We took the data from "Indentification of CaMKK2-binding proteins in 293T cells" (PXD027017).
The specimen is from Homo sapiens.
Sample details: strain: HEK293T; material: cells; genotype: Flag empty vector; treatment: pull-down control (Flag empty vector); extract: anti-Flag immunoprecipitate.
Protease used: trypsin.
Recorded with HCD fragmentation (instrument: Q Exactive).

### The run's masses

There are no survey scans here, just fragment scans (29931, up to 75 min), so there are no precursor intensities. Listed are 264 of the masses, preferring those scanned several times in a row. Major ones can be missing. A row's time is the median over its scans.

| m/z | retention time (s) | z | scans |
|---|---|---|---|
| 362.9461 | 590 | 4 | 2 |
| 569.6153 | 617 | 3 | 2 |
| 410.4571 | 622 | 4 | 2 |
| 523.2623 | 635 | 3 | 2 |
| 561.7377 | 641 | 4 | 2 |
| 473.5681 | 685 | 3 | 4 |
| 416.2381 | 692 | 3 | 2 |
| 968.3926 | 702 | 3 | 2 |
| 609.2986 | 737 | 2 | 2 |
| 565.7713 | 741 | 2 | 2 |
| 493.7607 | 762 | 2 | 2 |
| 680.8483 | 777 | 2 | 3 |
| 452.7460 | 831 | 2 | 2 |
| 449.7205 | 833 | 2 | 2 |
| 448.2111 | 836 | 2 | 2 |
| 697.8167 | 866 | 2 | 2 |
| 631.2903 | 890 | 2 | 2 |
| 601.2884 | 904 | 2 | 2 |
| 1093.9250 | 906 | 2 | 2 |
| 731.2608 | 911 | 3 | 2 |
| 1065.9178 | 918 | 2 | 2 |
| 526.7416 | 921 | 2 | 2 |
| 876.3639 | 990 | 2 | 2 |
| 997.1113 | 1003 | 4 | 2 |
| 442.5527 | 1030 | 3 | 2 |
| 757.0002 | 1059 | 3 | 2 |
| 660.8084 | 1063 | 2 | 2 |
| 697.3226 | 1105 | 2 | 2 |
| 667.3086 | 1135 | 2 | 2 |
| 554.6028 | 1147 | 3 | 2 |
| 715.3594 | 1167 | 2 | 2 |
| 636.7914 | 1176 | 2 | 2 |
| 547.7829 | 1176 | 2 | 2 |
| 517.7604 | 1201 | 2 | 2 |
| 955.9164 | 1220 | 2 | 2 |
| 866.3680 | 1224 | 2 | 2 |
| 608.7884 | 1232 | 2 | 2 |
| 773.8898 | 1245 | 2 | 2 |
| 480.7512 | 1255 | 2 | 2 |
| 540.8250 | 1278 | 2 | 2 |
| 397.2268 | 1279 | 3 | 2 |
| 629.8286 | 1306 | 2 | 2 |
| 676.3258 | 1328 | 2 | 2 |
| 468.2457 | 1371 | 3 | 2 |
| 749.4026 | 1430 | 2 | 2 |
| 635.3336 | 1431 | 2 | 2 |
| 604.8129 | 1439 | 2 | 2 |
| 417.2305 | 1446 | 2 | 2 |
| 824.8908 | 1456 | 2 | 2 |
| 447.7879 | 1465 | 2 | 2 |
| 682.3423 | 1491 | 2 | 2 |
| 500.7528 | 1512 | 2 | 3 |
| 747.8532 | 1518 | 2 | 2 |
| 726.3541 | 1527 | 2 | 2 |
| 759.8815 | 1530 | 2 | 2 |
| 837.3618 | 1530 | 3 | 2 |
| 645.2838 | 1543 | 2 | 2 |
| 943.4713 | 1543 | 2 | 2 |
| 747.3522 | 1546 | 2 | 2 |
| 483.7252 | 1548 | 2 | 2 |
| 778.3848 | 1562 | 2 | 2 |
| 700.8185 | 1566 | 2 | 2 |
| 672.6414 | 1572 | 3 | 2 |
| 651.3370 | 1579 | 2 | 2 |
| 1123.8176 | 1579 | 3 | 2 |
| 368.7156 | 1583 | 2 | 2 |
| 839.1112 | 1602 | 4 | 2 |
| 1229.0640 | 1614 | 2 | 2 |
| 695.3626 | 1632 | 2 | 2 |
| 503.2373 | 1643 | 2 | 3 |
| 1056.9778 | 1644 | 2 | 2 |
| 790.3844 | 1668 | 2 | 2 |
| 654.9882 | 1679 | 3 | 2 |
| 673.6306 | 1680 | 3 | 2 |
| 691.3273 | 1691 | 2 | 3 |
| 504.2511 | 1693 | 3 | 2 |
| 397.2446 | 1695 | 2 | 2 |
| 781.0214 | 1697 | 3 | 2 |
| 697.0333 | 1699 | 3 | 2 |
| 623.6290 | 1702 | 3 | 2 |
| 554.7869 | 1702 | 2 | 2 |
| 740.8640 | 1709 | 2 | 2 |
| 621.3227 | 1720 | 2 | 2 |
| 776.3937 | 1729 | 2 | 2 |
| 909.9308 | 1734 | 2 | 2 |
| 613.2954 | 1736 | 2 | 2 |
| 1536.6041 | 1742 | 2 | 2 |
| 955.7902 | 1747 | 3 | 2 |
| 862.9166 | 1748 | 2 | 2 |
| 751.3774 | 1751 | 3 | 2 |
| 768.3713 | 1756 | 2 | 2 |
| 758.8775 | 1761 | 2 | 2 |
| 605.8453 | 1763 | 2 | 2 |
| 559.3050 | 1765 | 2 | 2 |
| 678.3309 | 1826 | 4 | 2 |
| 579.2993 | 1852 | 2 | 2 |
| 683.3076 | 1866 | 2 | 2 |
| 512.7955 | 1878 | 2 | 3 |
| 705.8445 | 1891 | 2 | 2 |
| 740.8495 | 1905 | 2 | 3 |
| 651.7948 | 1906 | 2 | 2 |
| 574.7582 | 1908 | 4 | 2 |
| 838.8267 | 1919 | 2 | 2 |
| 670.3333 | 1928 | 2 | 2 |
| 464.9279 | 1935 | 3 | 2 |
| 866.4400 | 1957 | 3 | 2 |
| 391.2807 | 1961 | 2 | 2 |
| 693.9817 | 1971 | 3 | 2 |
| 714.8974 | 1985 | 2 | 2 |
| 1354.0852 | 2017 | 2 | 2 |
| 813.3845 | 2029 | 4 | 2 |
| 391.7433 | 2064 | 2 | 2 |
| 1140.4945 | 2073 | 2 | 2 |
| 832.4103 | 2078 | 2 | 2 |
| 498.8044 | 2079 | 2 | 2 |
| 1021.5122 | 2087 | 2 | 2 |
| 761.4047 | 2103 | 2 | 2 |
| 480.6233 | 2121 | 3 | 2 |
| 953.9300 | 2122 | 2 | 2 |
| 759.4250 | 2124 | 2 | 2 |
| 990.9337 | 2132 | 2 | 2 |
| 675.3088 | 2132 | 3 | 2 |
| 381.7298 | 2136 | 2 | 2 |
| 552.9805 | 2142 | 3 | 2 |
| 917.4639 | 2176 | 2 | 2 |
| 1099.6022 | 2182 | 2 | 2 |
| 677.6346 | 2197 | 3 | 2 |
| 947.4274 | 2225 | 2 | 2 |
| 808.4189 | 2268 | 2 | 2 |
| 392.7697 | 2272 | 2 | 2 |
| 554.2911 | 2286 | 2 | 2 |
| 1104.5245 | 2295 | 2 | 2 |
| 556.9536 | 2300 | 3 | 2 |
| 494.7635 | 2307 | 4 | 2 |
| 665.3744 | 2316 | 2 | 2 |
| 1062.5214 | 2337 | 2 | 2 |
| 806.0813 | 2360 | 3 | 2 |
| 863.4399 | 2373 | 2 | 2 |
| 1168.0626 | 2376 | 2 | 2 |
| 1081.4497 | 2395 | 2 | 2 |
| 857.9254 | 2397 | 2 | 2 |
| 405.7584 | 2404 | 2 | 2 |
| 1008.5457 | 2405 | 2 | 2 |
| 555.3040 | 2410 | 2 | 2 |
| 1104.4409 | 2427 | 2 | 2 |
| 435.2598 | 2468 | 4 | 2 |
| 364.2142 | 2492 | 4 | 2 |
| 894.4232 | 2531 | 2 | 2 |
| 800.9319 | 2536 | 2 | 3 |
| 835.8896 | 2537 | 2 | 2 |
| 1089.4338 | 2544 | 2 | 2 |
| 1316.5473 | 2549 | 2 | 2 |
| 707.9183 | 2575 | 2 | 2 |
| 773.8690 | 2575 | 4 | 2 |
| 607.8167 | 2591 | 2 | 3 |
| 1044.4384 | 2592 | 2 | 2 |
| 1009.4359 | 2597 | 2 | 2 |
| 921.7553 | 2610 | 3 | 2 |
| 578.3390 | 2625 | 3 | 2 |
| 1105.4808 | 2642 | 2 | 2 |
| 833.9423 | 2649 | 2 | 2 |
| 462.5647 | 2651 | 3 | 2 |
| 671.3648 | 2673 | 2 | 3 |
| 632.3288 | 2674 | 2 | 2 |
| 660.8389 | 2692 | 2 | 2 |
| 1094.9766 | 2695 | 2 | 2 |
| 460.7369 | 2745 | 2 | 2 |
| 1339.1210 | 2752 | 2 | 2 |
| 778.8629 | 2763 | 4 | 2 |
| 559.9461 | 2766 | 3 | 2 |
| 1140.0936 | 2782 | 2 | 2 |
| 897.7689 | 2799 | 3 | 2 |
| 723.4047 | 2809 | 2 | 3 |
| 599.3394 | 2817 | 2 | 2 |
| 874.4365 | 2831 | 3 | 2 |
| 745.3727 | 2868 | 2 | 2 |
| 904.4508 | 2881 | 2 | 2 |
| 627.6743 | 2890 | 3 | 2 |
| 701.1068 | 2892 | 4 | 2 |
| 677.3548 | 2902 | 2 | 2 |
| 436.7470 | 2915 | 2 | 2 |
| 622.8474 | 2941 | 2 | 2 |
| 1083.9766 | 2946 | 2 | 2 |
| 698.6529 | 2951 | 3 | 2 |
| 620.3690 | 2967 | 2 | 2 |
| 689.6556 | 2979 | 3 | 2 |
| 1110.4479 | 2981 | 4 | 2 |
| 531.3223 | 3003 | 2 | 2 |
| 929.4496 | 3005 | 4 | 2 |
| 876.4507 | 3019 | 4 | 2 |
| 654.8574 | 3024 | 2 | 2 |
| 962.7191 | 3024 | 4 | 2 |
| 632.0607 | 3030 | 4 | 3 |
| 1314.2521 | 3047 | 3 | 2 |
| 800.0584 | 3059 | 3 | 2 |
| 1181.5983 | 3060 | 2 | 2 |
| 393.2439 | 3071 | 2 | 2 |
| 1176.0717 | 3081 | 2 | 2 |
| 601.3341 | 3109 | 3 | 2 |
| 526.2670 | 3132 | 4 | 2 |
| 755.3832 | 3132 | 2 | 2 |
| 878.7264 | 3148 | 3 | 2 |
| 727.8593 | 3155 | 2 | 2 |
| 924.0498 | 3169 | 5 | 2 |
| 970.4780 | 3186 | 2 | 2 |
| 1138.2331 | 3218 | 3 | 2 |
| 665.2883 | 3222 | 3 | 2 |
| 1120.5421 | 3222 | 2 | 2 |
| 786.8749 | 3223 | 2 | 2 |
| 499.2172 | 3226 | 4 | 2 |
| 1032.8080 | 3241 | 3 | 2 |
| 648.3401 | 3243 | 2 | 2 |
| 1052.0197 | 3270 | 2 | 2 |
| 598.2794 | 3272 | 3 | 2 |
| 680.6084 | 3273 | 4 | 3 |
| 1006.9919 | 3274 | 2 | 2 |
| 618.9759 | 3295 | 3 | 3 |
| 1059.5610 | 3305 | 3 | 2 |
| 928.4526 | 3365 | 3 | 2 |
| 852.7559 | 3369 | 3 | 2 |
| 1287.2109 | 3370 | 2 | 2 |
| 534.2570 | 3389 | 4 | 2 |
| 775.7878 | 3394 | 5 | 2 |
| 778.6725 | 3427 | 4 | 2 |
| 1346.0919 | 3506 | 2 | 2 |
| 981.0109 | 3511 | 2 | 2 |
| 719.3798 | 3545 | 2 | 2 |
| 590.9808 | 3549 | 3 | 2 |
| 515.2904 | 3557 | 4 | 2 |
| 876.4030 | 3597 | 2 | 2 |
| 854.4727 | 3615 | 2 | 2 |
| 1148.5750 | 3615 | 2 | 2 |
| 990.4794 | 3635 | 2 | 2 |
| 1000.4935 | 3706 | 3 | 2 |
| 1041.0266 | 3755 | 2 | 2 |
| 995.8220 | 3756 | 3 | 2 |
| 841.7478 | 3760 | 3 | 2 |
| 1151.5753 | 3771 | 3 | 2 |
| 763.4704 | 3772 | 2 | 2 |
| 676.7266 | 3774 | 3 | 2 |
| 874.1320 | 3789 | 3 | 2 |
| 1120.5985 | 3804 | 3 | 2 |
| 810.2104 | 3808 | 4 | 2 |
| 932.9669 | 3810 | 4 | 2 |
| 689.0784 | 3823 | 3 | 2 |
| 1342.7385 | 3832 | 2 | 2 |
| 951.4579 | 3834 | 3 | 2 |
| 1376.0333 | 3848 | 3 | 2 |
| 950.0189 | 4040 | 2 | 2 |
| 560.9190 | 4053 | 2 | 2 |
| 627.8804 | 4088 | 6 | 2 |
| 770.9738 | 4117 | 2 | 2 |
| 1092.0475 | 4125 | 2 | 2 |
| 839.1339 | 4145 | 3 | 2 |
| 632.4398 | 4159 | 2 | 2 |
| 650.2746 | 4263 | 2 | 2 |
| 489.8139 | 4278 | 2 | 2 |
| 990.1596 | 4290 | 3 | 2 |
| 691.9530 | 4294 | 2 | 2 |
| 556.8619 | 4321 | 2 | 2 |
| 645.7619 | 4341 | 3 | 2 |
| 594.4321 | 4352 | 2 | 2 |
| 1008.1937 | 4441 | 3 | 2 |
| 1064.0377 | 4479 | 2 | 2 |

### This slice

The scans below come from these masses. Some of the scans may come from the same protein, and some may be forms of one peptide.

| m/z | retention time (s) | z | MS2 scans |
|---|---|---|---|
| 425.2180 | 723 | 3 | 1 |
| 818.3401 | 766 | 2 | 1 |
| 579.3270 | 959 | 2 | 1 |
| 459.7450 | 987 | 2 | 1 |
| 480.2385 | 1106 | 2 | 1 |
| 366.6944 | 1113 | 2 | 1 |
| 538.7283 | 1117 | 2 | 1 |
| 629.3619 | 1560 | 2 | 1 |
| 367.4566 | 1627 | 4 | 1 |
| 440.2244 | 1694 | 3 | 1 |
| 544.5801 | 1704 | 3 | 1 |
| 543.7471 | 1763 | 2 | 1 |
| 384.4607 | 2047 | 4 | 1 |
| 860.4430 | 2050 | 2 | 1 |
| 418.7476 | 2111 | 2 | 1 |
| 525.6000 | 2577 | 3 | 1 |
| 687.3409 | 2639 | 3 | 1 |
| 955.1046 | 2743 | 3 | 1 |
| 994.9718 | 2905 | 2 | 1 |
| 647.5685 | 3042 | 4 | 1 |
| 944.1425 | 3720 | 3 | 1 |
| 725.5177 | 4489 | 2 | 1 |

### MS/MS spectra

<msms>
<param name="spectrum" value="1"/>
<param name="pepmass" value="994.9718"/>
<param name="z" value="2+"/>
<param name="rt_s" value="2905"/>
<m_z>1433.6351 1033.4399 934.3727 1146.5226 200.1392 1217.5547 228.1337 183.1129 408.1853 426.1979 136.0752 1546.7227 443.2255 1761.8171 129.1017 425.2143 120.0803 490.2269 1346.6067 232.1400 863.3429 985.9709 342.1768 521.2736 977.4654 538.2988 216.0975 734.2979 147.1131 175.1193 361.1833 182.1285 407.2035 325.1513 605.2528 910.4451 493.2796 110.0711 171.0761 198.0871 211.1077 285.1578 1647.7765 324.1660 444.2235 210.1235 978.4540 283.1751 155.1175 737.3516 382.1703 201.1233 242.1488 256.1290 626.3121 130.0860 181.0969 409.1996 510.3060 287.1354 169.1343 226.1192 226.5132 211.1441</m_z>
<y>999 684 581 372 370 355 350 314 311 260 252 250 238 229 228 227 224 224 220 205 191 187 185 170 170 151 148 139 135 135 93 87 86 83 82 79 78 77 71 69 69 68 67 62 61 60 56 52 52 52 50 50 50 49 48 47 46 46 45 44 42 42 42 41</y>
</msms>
Peptide candidates:
- QVNTISEAIVAEEDEEGR (99%)
Protein: Zinc finger protein 830 (ZNF830, Q96NB3)
Identified fragments: 175.1193 y1, 232.1400 y2, 361.1833 y3, 490.2269 y4, 605.2528 y5, 734.2979 y6, 863.3429 y7, 934.3727 y8, 1033.4399 y9, 1146.5226 y10, 1217.5547 y11, 1346.6067 y12, 1433.6351 y13, 1546.7227 y14, 1647.7765 y15, 1761.8171 y16, 228.1337 b2, 342.1768 b3, 443.2255 b4, 210.1235 b2-18, 211.1077 b2-17, 324.1660 b3-18, 325.1513 b3-17, 425.2143 b4-18, 426.1979 b4-17, 538.2988 b5-18, 626.3121 b6-17, 200.1392 a2, 985.9709 prec-18^2+, 183.1129 internal-IS-18, 198.0871 internal-NT-18, 201.1233 internal-IS, 216.0975 internal-NT

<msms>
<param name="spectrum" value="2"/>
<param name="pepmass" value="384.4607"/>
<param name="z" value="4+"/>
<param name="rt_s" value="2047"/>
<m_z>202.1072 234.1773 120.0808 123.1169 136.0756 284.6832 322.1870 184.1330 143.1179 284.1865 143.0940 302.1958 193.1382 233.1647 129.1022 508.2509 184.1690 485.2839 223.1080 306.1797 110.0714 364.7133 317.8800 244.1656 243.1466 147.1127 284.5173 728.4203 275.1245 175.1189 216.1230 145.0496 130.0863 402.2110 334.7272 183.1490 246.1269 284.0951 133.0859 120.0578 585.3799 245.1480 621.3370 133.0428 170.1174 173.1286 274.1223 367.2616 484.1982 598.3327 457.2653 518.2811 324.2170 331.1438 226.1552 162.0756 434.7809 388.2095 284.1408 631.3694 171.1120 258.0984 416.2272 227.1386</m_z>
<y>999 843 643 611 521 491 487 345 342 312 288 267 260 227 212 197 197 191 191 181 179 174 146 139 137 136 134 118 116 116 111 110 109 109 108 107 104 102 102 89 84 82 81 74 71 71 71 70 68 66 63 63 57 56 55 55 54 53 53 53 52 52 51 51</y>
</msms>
Peptide candidates:
- GLIC[Carbamidomethyl]ISYPLHHPK (99%)
Protein: Testis-expressed protein 30 (TEX30, Q5JUR7)
Identified fragments: 147.1127 y1, 244.1656 y2, 518.2811 y4, 631.3694 y5, 728.4203 y6, 364.7133 y6^2+, 171.1120 b2, 129.1022 y1-18, 130.0863 y1-17, 226.1552 y2-18, 227.1386 y2-17, 143.1179 a2, 110.0714 imm H, 133.0428 imm C(cam), 136.0756 imm Y

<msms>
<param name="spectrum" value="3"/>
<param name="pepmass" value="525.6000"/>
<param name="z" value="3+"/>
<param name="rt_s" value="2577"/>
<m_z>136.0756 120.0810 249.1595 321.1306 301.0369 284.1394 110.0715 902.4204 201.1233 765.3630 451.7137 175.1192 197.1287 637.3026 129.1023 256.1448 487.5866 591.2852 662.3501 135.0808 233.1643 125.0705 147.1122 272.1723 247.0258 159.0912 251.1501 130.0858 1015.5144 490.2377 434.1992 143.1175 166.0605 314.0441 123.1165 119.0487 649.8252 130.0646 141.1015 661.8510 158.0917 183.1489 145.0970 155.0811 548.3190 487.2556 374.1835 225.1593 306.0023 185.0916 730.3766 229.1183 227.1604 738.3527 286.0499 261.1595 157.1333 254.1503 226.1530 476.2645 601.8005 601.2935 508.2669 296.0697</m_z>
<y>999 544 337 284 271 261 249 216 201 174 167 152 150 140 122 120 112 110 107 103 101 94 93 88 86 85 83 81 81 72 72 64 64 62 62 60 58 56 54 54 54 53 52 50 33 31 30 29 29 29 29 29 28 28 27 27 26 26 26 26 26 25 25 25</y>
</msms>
Peptide candidates:
- LYPWIHQFSNNR (99%)
Protein: Carnosine N-methyltransferase (CARNMT1, Q8N4J0)
Identified fragments: 175.1192 y1, 490.2377 y4, 637.3026 y5, 765.3630 y6, 902.4204 y7, 451.7137 y7^2+, 1015.5144 y8, 508.2669 y8^2+, 601.2935 y9^2+, 649.8252 y10^2+, 158.0917 y1-17, 374.1835 y6-18^2+, 249.1595 a2, 251.1501 internal-IH, 256.1448 internal-PW-28, 284.1394 internal-PW, 110.0715 imm H, 120.0810 imm F, 136.0756 imm Y, 159.0912 imm W, 601.8005 y9^2+ isotope

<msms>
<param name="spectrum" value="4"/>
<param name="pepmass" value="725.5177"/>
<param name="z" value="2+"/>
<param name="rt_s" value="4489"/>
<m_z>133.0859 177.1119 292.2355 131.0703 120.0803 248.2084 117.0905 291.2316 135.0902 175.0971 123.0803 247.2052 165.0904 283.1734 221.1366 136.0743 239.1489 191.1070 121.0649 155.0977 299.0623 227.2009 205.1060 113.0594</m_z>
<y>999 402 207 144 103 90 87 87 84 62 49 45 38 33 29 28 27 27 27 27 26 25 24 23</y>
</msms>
Peptide candidates: unknown

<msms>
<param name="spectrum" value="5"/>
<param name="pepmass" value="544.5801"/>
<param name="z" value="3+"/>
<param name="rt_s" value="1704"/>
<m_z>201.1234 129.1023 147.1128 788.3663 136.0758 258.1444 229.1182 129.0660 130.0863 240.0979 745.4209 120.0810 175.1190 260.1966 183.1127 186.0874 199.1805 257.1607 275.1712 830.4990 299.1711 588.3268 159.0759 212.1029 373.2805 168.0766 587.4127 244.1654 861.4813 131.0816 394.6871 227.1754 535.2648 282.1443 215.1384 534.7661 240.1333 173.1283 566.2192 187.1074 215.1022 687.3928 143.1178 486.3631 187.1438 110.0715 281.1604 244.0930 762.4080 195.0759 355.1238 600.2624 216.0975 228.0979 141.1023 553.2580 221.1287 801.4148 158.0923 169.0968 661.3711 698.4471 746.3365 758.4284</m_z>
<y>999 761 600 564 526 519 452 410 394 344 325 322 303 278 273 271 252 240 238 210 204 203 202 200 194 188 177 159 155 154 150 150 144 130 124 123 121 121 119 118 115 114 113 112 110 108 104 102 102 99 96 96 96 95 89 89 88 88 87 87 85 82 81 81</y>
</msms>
Peptide candidates: unidentified

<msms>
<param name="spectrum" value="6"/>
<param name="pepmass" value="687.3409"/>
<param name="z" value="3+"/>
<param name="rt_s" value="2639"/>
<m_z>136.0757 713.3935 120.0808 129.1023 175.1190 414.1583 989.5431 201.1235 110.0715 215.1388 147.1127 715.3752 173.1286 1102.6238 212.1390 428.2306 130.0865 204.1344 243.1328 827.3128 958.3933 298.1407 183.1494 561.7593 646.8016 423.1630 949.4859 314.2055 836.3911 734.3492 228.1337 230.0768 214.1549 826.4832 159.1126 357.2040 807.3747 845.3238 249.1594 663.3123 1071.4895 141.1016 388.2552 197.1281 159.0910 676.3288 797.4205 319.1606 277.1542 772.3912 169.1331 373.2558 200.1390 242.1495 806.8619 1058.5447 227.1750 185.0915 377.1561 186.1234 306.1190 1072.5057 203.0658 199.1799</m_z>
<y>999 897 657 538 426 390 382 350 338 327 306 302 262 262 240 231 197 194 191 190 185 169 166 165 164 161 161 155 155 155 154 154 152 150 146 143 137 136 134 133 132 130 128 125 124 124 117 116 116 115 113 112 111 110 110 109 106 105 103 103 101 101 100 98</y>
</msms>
Peptide candidates:
- HTSSGC[Carbamidomethyl]QSIIYIPQDVVR (90%)
Protein: Isoform 3 of Inositol polyphosphate-4-phosphatase type I A (INPP4A, Q96PE3-3)
Identified fragments: 175.1190 y1, 373.2558 y3, 713.3935 y6, 357.2040 y6^2+, 826.4832 y7, 989.5431 y8, 1102.6238 y9, 845.3238 b8, 423.1630 b8^2+, 1071.4895 b10, 827.3128 b8-18, 414.1583 b8-18^2+, 314.2055 internal-SII, 110.0715 imm H, 136.0757 imm Y

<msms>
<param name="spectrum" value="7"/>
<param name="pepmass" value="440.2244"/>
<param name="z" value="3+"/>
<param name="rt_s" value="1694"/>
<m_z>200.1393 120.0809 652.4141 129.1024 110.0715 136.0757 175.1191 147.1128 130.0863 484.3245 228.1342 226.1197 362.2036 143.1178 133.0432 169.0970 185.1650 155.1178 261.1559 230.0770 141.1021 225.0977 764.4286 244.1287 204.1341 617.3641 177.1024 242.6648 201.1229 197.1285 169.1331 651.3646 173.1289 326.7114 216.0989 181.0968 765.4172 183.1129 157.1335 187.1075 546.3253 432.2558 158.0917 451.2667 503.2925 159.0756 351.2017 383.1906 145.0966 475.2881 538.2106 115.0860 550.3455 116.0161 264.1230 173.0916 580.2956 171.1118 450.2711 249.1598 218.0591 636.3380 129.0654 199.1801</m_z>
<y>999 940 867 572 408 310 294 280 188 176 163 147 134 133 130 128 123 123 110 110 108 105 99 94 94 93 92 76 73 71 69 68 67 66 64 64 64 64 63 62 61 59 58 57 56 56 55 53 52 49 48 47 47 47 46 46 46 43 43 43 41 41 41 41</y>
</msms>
Peptide candidates:
- C[Carbamidomethyl]GLSHFAALTNK (99%)
Protein: RCC1-like G exchanging factor-like protein (RCC1L, Q96I51)
Identified fragments: 147.1128 y1, 261.1559 y2, 362.2036 y3, 475.2881 y4, 546.3253 y5, 617.3641 y6, 764.4286 y7, 218.0591 b2, 129.1024 y1-18, 130.0863 y1-17, 244.1287 y2-17, 173.0916 y3-17^2+, 133.0432 a1, 110.0715 imm H, 120.0809 imm F

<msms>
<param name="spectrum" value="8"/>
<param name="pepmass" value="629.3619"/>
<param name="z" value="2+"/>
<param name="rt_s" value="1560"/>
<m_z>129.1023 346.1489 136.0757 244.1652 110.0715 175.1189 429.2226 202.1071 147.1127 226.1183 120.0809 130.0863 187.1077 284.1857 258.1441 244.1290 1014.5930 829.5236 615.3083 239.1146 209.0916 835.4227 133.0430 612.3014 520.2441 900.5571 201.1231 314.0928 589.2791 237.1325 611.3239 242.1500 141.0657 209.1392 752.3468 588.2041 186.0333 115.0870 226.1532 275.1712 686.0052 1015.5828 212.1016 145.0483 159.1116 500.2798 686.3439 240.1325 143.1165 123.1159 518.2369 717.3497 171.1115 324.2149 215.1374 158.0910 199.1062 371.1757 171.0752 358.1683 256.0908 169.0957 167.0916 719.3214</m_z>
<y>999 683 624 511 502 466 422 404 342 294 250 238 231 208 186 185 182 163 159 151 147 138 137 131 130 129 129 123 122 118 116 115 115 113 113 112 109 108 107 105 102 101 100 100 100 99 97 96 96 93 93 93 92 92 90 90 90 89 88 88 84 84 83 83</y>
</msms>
Peptide candidates:
- DKNASLQLLQK (99%)
Protein: Pleckstrin homology-like domain family B member 1 (PHLDB1, Q86UU1)
Identified fragments: 147.1127 y1, 275.1712 y2, 900.5571 y8, 1014.5930 y9, 244.1290 b2, 358.1683 b3, 129.1023 y1-18, 130.0863 y1-17, 258.1441 y2-17, 226.1183 b2-18, 612.3014 b6-17

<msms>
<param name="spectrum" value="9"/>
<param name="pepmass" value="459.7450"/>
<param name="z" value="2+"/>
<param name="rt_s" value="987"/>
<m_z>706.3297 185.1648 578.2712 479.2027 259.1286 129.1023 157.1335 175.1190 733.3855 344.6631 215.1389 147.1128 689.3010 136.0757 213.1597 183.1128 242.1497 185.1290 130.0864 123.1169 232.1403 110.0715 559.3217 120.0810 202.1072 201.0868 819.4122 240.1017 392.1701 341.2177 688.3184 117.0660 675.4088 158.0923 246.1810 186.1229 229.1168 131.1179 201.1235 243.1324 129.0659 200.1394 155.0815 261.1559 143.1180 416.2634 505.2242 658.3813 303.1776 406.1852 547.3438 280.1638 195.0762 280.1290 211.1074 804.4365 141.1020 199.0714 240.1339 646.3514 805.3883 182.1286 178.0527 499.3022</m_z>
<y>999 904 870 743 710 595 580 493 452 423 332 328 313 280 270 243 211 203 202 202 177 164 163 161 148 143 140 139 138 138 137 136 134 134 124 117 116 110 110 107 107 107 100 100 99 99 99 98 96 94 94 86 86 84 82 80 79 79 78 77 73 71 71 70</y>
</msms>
Peptide candidates:
- VLQVSC[Carbamidomethyl]GR (99%)
Protein: RCC1-like G exchanging factor-like protein (RCC1L, Q96I51)
Identified fragments: 175.1190 y1, 232.1403 y2, 392.1701 y3, 479.2027 y4, 240.1017 y4^2+, 578.2712 y5, 706.3297 y6, 819.4122 y7, 213.1597 b2, 341.2177 b3, 158.0923 y1-17, 688.3184 y6-18, 689.3010 y6-17, 344.6631 y6-18^2+, 185.1648 a2, 242.1497 internal-LQ

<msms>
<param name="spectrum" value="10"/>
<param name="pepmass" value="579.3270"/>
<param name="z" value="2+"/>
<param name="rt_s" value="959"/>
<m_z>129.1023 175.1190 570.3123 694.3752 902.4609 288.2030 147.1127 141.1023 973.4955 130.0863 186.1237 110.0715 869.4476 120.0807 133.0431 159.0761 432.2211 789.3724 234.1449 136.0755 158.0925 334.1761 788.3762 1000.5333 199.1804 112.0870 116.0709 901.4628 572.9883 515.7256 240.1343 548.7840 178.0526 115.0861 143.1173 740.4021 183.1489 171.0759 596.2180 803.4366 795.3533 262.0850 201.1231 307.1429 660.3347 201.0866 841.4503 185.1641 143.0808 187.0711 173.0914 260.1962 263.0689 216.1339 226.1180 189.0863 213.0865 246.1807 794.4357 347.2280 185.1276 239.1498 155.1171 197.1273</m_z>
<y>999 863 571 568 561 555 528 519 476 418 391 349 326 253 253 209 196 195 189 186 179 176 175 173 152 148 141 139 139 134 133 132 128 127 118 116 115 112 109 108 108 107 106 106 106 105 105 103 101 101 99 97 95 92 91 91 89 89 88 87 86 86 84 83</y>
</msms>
Peptide candidates:
- RVINQEELR picked at isotope +1 (99%)
Protein: Zinc finger protein 830 (ZNF830, Q96NB3)
Identified fragments: 175.1190 y1, 288.2030 y2, 788.3762 y6, 901.4628 y7, 1000.5333 y8, 740.4021 b6, 869.4476 b7, 158.0925 y1-17, 239.1498 b2-17, 841.4503 a7, 570.3123 prec-17^2+, 112.0870 imm R-17, 789.3724 y6 isotope, 902.4609 y7 isotope

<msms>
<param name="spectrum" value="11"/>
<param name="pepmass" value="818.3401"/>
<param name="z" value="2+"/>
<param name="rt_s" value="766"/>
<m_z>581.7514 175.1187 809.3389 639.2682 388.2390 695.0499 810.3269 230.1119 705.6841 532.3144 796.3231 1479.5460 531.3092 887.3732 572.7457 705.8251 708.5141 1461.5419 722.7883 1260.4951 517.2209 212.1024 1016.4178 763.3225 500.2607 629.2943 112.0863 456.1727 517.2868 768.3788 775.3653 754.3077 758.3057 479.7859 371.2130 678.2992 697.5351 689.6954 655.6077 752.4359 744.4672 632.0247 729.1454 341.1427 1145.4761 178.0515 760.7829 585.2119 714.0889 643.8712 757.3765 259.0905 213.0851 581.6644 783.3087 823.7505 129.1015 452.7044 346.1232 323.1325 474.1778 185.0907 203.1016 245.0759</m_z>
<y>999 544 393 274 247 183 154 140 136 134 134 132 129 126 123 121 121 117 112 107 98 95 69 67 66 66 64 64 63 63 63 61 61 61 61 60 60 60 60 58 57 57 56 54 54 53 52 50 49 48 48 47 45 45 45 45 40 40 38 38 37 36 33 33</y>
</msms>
Peptide candidates:
- AGTEDEEEEEEGRR (99%)
Protein: Proteasome assembly chaperone 1 (PSMG1, O95456)
Identified fragments: 175.1187 y1, 388.2390 y3, 517.2868 y4, 775.3653 y6, 452.7044 y7^2+, 517.2209 y8^2+, 581.7514 y9^2+, 639.2682 y10^2+, 754.3077 y12^2+, 230.1119 b3, 474.1778 b5, 1461.5419 b13, 371.2130 y3-17, 500.2607 y4-17, 629.2943 y5-17, 887.3732 y7-17, 1016.4178 y8-17, 1145.4761 y9-17, 572.7457 y9-18^2+, 1260.4951 y10-17, 212.1024 b3-18, 341.1427 b4-18, 456.1727 b5-18, 585.2119 b6-18, 809.3389 prec-18^2+, 245.0759 internal-ED, 259.0905 internal-EE, 346.1232 internal-TED, 112.0863 imm R-17

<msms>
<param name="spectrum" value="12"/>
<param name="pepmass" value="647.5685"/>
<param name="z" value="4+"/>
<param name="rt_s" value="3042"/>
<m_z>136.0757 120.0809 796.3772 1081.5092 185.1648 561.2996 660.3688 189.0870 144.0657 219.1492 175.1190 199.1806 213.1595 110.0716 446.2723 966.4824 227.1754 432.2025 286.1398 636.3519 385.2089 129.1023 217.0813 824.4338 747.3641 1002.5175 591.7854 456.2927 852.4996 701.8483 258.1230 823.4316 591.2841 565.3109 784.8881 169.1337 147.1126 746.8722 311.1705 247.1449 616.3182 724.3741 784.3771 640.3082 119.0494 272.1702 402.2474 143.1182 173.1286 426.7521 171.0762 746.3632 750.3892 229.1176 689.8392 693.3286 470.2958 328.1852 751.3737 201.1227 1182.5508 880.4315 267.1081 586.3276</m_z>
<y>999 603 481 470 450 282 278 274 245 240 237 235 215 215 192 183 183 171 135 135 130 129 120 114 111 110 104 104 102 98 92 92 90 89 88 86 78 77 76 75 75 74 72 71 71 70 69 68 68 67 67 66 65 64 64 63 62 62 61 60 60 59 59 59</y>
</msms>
Peptide candidates: no confident match

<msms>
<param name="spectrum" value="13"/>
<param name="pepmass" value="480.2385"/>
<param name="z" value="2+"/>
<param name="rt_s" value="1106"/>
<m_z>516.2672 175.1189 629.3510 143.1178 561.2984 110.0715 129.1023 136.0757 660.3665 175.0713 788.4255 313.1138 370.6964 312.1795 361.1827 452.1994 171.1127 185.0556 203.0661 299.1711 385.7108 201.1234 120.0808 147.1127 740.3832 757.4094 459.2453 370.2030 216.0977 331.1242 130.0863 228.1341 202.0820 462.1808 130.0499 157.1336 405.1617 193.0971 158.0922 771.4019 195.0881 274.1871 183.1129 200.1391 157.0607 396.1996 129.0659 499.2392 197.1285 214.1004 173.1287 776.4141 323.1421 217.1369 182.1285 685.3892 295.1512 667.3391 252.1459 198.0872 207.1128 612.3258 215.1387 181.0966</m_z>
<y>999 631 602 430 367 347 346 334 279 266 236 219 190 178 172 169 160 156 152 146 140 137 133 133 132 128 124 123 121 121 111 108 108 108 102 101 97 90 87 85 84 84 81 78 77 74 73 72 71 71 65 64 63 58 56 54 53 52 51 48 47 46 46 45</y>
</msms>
Peptide candidates:
- DSQLGFHR (99%)
Protein: RCC1-like G exchanging factor-like protein (RCC1L, Q96I51)
Identified fragments: 175.1189 y1, 312.1795 y2, 459.2453 y3, 516.2672 y4, 629.3510 y5, 757.4094 y6, 203.0661 b2, 331.1242 b3, 158.0922 y1-17, 295.1512 y2-17, 499.2392 y4-17, 612.3258 y5-17, 740.3832 y6-17, 370.6964 y6-17^2+, 185.0556 b2-18, 313.1138 b3-18, 175.0713 a2, 143.1178 internal-LG-28, 171.1127 internal-LG, 198.0872 internal-SQ-18, 216.0977 internal-SQ, 299.1711 internal-QLG, 110.0715 imm H, 120.0808 imm F

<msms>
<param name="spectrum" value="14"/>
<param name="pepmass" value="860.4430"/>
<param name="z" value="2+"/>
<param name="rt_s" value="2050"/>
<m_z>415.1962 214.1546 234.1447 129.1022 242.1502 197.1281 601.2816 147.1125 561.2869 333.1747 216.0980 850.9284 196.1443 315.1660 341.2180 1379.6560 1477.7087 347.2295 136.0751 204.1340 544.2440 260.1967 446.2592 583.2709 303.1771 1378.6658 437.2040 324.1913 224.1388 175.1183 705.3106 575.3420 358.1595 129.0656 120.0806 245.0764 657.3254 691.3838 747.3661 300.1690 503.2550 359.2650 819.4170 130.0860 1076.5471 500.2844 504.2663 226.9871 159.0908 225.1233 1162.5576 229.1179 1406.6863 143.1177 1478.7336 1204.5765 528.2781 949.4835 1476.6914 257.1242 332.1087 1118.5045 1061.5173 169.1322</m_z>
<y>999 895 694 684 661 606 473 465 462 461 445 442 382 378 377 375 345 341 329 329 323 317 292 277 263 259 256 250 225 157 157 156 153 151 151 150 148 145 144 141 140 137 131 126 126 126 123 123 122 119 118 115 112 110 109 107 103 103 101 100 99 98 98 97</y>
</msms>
Peptide candidates:
- QLVSSQQEQC[Carbamidomethyl]ALLSK picked at isotope +1 (99%)
Protein: Tubulin epsilon and delta complex protein 1 (TEDC1, Q86SX3)
Identified fragments: 147.1125 y1, 234.1447 y2, 347.2295 y3, 691.3838 y6, 1076.5471 y9, 1378.6658 y12, 242.1502 b2, 341.2180 b3, 129.1022 y1-18, 130.0860 y1-17, 224.1388 b2-18, 225.1233 b2-17, 324.1913 b3-17, 214.1546 a2, 850.9284 prec-18^2+

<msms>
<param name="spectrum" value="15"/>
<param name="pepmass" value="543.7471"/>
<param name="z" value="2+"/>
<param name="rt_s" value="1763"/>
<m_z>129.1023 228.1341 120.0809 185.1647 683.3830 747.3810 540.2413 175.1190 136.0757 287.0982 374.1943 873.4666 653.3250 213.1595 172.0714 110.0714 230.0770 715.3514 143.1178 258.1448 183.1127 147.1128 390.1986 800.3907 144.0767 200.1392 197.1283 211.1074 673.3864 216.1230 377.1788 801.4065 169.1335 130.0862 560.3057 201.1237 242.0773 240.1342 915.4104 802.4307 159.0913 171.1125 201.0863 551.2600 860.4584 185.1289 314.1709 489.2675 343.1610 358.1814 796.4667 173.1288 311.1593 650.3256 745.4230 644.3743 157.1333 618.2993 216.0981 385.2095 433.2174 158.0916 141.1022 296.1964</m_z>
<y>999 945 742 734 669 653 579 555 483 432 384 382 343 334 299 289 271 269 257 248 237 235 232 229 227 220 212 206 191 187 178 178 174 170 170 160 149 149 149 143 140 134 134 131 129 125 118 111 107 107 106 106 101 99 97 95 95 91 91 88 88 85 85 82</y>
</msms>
Peptide candidates:
- [Carbamidomethyl]-GGDFLYSDR (70%)
Protein: Copper homeostasis protein cutC homolog (CUTC, Q9NTM9), if the peptide is right
Identified fragments: 175.1190 y1, 377.1788 y3, 540.2413 y4, 653.3250 y5, 800.3907 y6, 172.0714 b2, 287.0982 b3, 158.0916 y1-17, 144.0767 a2, 120.0809 imm F, 136.0757 imm Y

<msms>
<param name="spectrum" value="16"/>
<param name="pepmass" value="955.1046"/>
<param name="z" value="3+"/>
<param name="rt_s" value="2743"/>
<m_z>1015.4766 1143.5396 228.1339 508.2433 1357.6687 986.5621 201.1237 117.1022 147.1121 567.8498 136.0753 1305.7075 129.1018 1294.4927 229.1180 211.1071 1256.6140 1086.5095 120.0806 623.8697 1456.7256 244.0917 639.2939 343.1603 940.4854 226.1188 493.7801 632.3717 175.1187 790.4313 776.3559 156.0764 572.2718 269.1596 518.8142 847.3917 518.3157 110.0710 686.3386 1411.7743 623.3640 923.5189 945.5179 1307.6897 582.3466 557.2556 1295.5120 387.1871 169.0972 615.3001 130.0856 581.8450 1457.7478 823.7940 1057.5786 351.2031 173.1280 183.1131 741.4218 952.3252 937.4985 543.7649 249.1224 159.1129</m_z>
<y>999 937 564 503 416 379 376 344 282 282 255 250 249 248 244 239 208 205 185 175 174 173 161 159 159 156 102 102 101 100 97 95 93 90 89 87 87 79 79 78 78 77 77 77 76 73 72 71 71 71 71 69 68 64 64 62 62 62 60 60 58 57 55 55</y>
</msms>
Peptide candidates:
- VQDDGGSDQNYDIVTIGAPAAHC[Carbamidomethyl]QGFK (99%)
Protein: Isoform 3 of Inositol polyphosphate-4-phosphatase type I A (INPP4A, Q96PE3-3) (or a close relative)
Identified fragments: 147.1121 y1, 351.2031 y3, 639.2939 y5, 776.3559 y6, 847.3917 y7, 1015.4766 y9, 508.2433 y9^2+, 1086.5095 y10, 543.7649 y10^2+, 1143.5396 y11, 572.2718 y11^2+, 1256.6140 y12, 1357.6687 y13, 1456.7256 y14, 228.1339 b2, 343.1603 b3, 1294.4927 b12, 129.1018 y1-18, 130.0856 y1-17, 211.1071 b2-17, 169.0972 internal-AP, 173.1280 internal-VT-28, 183.1131 internal-VT-18, 201.1237 internal-VT, 226.1188 internal-GAP, 229.1180 internal-DI, 244.0917 internal-QD, 110.0710 imm H, 120.0806 imm F, 136.0753 imm Y

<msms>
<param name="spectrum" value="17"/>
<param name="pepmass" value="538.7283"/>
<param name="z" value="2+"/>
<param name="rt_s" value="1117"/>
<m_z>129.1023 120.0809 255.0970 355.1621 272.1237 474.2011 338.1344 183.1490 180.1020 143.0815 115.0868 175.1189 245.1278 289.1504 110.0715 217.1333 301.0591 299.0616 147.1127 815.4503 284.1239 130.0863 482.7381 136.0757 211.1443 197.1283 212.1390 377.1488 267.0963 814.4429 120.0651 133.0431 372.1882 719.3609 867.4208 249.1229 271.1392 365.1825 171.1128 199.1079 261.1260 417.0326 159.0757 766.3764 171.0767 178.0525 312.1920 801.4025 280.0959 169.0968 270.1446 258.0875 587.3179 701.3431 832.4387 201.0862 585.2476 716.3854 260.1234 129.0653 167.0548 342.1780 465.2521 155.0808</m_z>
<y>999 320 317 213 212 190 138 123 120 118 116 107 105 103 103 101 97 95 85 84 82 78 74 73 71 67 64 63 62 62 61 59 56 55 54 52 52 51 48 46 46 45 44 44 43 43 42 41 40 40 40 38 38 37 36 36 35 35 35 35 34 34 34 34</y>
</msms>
Peptide candidates:
- AAAGAC[Carbamidomethyl]TPPC[Carbamidomethyl]T (90%)
Protein: Isoform 2 of 28S rRNA (cytosine-C(5))-methyltransferase (NSUN5, Q96P11-2)
Identified fragments: 120.0651 y1, 280.0959 y2, 377.1488 y3, 474.2011 y4, 143.0815 b2, 271.1392 b4, 342.1780 b5, 585.2476 b7-18, 115.0868 a2, 133.0431 imm C(cam)

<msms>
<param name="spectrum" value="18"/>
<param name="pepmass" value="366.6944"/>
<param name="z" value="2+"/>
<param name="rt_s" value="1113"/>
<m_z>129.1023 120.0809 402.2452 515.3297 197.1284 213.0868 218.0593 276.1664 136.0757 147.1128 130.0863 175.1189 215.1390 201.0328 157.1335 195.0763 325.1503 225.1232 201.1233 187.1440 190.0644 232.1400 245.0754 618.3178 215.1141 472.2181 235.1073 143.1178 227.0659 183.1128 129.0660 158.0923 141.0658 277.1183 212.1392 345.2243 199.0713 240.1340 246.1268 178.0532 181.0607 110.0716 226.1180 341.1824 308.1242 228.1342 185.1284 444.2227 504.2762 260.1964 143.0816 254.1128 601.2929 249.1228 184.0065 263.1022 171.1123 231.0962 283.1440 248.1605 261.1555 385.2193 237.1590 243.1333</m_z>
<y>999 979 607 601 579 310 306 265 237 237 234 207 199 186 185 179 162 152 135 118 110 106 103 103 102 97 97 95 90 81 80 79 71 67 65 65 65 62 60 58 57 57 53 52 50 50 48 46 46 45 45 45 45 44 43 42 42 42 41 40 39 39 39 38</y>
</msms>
Peptide candidates:
- GC[Carbamidomethyl]LGIGR (99%)
Protein: RCC1-like G exchanging factor-like protein (RCC1L, Q96I51) (or a close relative)
Identified fragments: 175.1189 y1, 232.1400 y2, 345.2243 y3, 402.2452 y4, 515.3297 y5, 218.0593 b2, 158.0923 y1-17, 215.1141 y2-17, 385.2193 y4-17, 190.0644 a2, 228.1342 internal-GIG

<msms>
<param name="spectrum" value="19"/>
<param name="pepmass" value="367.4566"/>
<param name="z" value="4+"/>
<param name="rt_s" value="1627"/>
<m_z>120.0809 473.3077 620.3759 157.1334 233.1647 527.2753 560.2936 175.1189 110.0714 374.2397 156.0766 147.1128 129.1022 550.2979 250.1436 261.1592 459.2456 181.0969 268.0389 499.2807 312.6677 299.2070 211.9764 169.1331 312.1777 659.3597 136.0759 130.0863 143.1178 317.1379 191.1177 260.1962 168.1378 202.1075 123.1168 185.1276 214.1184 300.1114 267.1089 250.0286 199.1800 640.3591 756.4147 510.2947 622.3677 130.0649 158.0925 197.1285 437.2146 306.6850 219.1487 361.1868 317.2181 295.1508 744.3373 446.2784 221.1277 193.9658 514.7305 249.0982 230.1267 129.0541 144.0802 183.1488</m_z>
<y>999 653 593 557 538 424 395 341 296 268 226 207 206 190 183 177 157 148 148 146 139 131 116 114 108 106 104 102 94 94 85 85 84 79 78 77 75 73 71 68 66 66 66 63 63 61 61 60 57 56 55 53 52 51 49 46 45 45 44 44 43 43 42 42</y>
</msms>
Peptide candidates:
- AIC[Carbamidomethyl]RPLPVTFHR (99%)
Protein: Copper homeostasis protein cutC homolog (CUTC, Q9NTM9)
Identified fragments: 175.1189 y1, 312.1777 y2, 459.2456 y3, 230.1267 y3^2+, 560.2936 y4, 659.3597 y5, 756.4147 y6, 185.1276 b2, 158.0925 y1-17, 295.1508 y2-17, 157.1334 a2, 527.2753 internal-IC[Carbamidomethyl]RP, 110.0714 imm H, 120.0809 imm F

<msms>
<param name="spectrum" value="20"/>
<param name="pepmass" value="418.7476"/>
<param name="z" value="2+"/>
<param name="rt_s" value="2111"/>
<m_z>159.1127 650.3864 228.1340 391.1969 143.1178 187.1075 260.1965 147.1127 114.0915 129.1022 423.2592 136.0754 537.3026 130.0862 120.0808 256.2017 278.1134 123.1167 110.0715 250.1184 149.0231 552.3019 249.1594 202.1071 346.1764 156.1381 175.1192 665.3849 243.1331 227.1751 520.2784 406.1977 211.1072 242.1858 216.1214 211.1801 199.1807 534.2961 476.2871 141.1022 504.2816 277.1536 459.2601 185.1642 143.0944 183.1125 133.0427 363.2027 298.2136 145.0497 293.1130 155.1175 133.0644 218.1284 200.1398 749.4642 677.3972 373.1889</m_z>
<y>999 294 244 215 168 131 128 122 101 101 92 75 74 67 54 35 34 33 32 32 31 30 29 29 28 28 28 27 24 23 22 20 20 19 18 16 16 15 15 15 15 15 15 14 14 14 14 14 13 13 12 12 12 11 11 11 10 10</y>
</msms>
Peptide candidates:
- SVLNYLK (99%)
Protein: Testis-expressed protein 30 (TEX30, Q5JUR7)
Identified fragments: 147.1127 y1, 260.1965 y2, 423.2592 y3, 537.3026 y4, 650.3864 y5, 187.1075 b2, 129.1022 y1-18, 130.0862 y1-17, 242.1858 y2-18, 520.2784 y4-17, 159.1127 a2, 200.1398 internal-LN-28, 228.1340 internal-LN, 249.1594 internal-YL-28, 250.1184 internal-NY-28, 277.1536 internal-YL, 278.1134 internal-NY, 391.1969 internal-LNY, 504.2816 internal-LNYL, 136.0754 imm Y

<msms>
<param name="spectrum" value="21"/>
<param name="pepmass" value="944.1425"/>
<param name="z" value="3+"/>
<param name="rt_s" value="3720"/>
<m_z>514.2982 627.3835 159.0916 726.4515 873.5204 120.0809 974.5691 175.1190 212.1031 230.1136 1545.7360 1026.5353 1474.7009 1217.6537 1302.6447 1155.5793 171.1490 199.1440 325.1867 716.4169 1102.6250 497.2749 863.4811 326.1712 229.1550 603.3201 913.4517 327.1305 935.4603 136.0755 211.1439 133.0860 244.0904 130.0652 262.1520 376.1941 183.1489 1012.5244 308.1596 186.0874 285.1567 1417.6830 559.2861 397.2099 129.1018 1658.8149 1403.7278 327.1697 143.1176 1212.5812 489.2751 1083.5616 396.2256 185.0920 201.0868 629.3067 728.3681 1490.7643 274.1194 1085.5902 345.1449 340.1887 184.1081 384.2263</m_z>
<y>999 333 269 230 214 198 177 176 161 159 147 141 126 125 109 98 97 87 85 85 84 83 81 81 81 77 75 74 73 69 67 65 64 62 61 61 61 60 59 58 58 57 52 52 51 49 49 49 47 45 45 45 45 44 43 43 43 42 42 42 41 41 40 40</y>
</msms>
Peptide candidates:
- VVGQTGWGQVAEQSWDQTFVIPLER (99%)
Protein: Serine/threonine-protein kinase N3 (PKN3, Q6P5Z2)
Identified fragments: 175.1190 y1, 514.2982 y4, 627.3835 y5, 726.4515 y6, 873.5204 y7, 974.5691 y8, 1102.6250 y9, 1217.6537 y10, 1403.7278 y11, 1490.7643 y12, 199.1440 b2, 384.2263 b4, 728.3681 b7, 913.4517 b9, 1012.5244 b10, 1083.5616 b11, 497.2749 y4-17, 1085.5902 y9-17, 171.1490 a2, 183.1489 internal-IP-28, 186.0874 internal-GQ, 201.0868 internal-AE, 211.1439 internal-IP, 212.1031 internal-QT-18, 230.1136 internal-QT, 274.1194 internal-SW, 285.1567 internal-VGQ, 340.1887 internal-PLE, 120.0809 imm F, 159.0916 imm W

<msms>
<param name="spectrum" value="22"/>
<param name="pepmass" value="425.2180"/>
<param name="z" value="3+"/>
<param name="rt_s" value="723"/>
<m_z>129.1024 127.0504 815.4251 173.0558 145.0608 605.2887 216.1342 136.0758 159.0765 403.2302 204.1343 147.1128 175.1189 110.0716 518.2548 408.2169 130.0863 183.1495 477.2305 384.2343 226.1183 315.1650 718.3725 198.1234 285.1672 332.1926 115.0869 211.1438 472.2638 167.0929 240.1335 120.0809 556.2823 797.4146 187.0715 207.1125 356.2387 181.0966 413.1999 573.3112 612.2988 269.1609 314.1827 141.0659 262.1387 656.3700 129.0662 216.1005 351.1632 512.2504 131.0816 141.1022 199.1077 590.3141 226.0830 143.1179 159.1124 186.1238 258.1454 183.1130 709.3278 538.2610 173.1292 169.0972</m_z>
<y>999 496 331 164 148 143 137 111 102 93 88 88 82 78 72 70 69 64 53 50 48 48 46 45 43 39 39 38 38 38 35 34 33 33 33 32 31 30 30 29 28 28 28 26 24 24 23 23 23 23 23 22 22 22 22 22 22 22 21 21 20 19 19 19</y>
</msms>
Peptide candidates:
- GDASKPLSDAQGK (99%)
Protein: Zinc finger protein 830 (ZNF830, Q96NB3)
Identified fragments: 147.1128 y1, 204.1343 y2, 332.1926 y3, 403.2302 y4, 518.2548 y5, 605.2887 y6, 718.3725 y7, 815.4251 y8, 408.2169 y8^2+, 472.2638 y9^2+, 173.0558 b2, 129.1024 y1-18, 130.0863 y1-17, 186.1238 y2-18, 314.1827 y3-18, 315.1650 y3-17, 797.4146 y8-18, 226.0830 b3-18, 538.2610 b6-18, 145.0608 a2, 216.1005 a3, 413.1999 internal-PLSD, 612.2988 internal-PLSDAQ

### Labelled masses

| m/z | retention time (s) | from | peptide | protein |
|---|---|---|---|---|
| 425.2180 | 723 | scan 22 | GDASKPLSDAQGK | ZNF830 |
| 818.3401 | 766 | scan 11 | AGTEDEEEEEEGRR | PSMG1 |
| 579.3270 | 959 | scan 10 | RVINQEELR picked at isotope +1 | ZNF830 |
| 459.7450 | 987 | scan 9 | VLQVSC[Carbamidomethyl]GR | RCC1L |
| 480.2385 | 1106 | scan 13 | DSQLGFHR | RCC1L |
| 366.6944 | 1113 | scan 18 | GC[Carbamidomethyl]LGIGR | RCC1L (or a close relative) |
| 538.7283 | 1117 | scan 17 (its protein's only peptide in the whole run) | AAAGAC[Carbamidomethyl]TPPC[Carbamidomethyl]T | NSUN5 (rests on one peptide) |
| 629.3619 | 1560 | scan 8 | DKNASLQLLQK | PHLDB1 |
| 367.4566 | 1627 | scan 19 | AIC[Carbamidomethyl]RPLPVTFHR | CUTC |
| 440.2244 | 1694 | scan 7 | C[Carbamidomethyl]GLSHFAALTNK | RCC1L |
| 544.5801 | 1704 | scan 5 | unknown | - |
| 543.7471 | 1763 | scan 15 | [Carbamidomethyl]-GGDFLYSDR (uncertain) | CUTC, if the peptide is right |
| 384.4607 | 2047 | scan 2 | GLIC[Carbamidomethyl]ISYPLHHPK | TEX30 |
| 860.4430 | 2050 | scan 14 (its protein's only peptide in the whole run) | QLVSSQQEQC[Carbamidomethyl]ALLSK picked at isotope +1 | TEDC1 (rests on one peptide) |
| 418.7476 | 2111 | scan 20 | SVLNYLK | TEX30 |
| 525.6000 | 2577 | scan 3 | LYPWIHQFSNNR | CARNMT1 |
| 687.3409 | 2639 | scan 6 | HTSSGC[Carbamidomethyl]QSIIYIPQDVVR | INPP4A |
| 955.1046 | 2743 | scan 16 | VQDDGGSDQNYDIVTIGAPAAHC[Carbamidomethyl]QGFK | INPP4A (or a close relative) |
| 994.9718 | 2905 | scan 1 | QVNTISEAIVAEEDEEGR | ZNF830 |
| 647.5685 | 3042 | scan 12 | unknown | - |
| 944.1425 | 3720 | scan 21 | VVGQTGWGQVAEQSWDQTFVIPLER | PKN3 |
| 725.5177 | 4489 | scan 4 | unknown | - |

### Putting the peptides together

- Scans 1, 10 and 22: 3 peptides of Zinc finger protein 830 (ZNF830, Q96NB3). These scans cover residues 14-22, 178-190 and 283-300 of its 372 residues.
- Scans 2 and 20: 2 peptides of Testis-expressed protein 30 (TEX30, Q5JUR7). These scans cover residues 80-86 and 126-138 of its 227 residues.
- Scans 6 and 16: 2 peptides of Isoform 3 of Inositol polyphosphate-4-phosphatase type I A (INPP4A, Q96PE3-3). These scans cover residues 345-371 and 388-405 of its 972 residues. 1 of the peptides could also come from a close relative.
- Scans 7, 9, 13 and 18: 4 peptides of RCC1-like G exchanging factor-like protein (RCC1L, Q96I51). These scans cover residues 139-146, 176-183, 401-412 and 424-430 of its 464 residues. 1 of the peptides could also come from a close relative.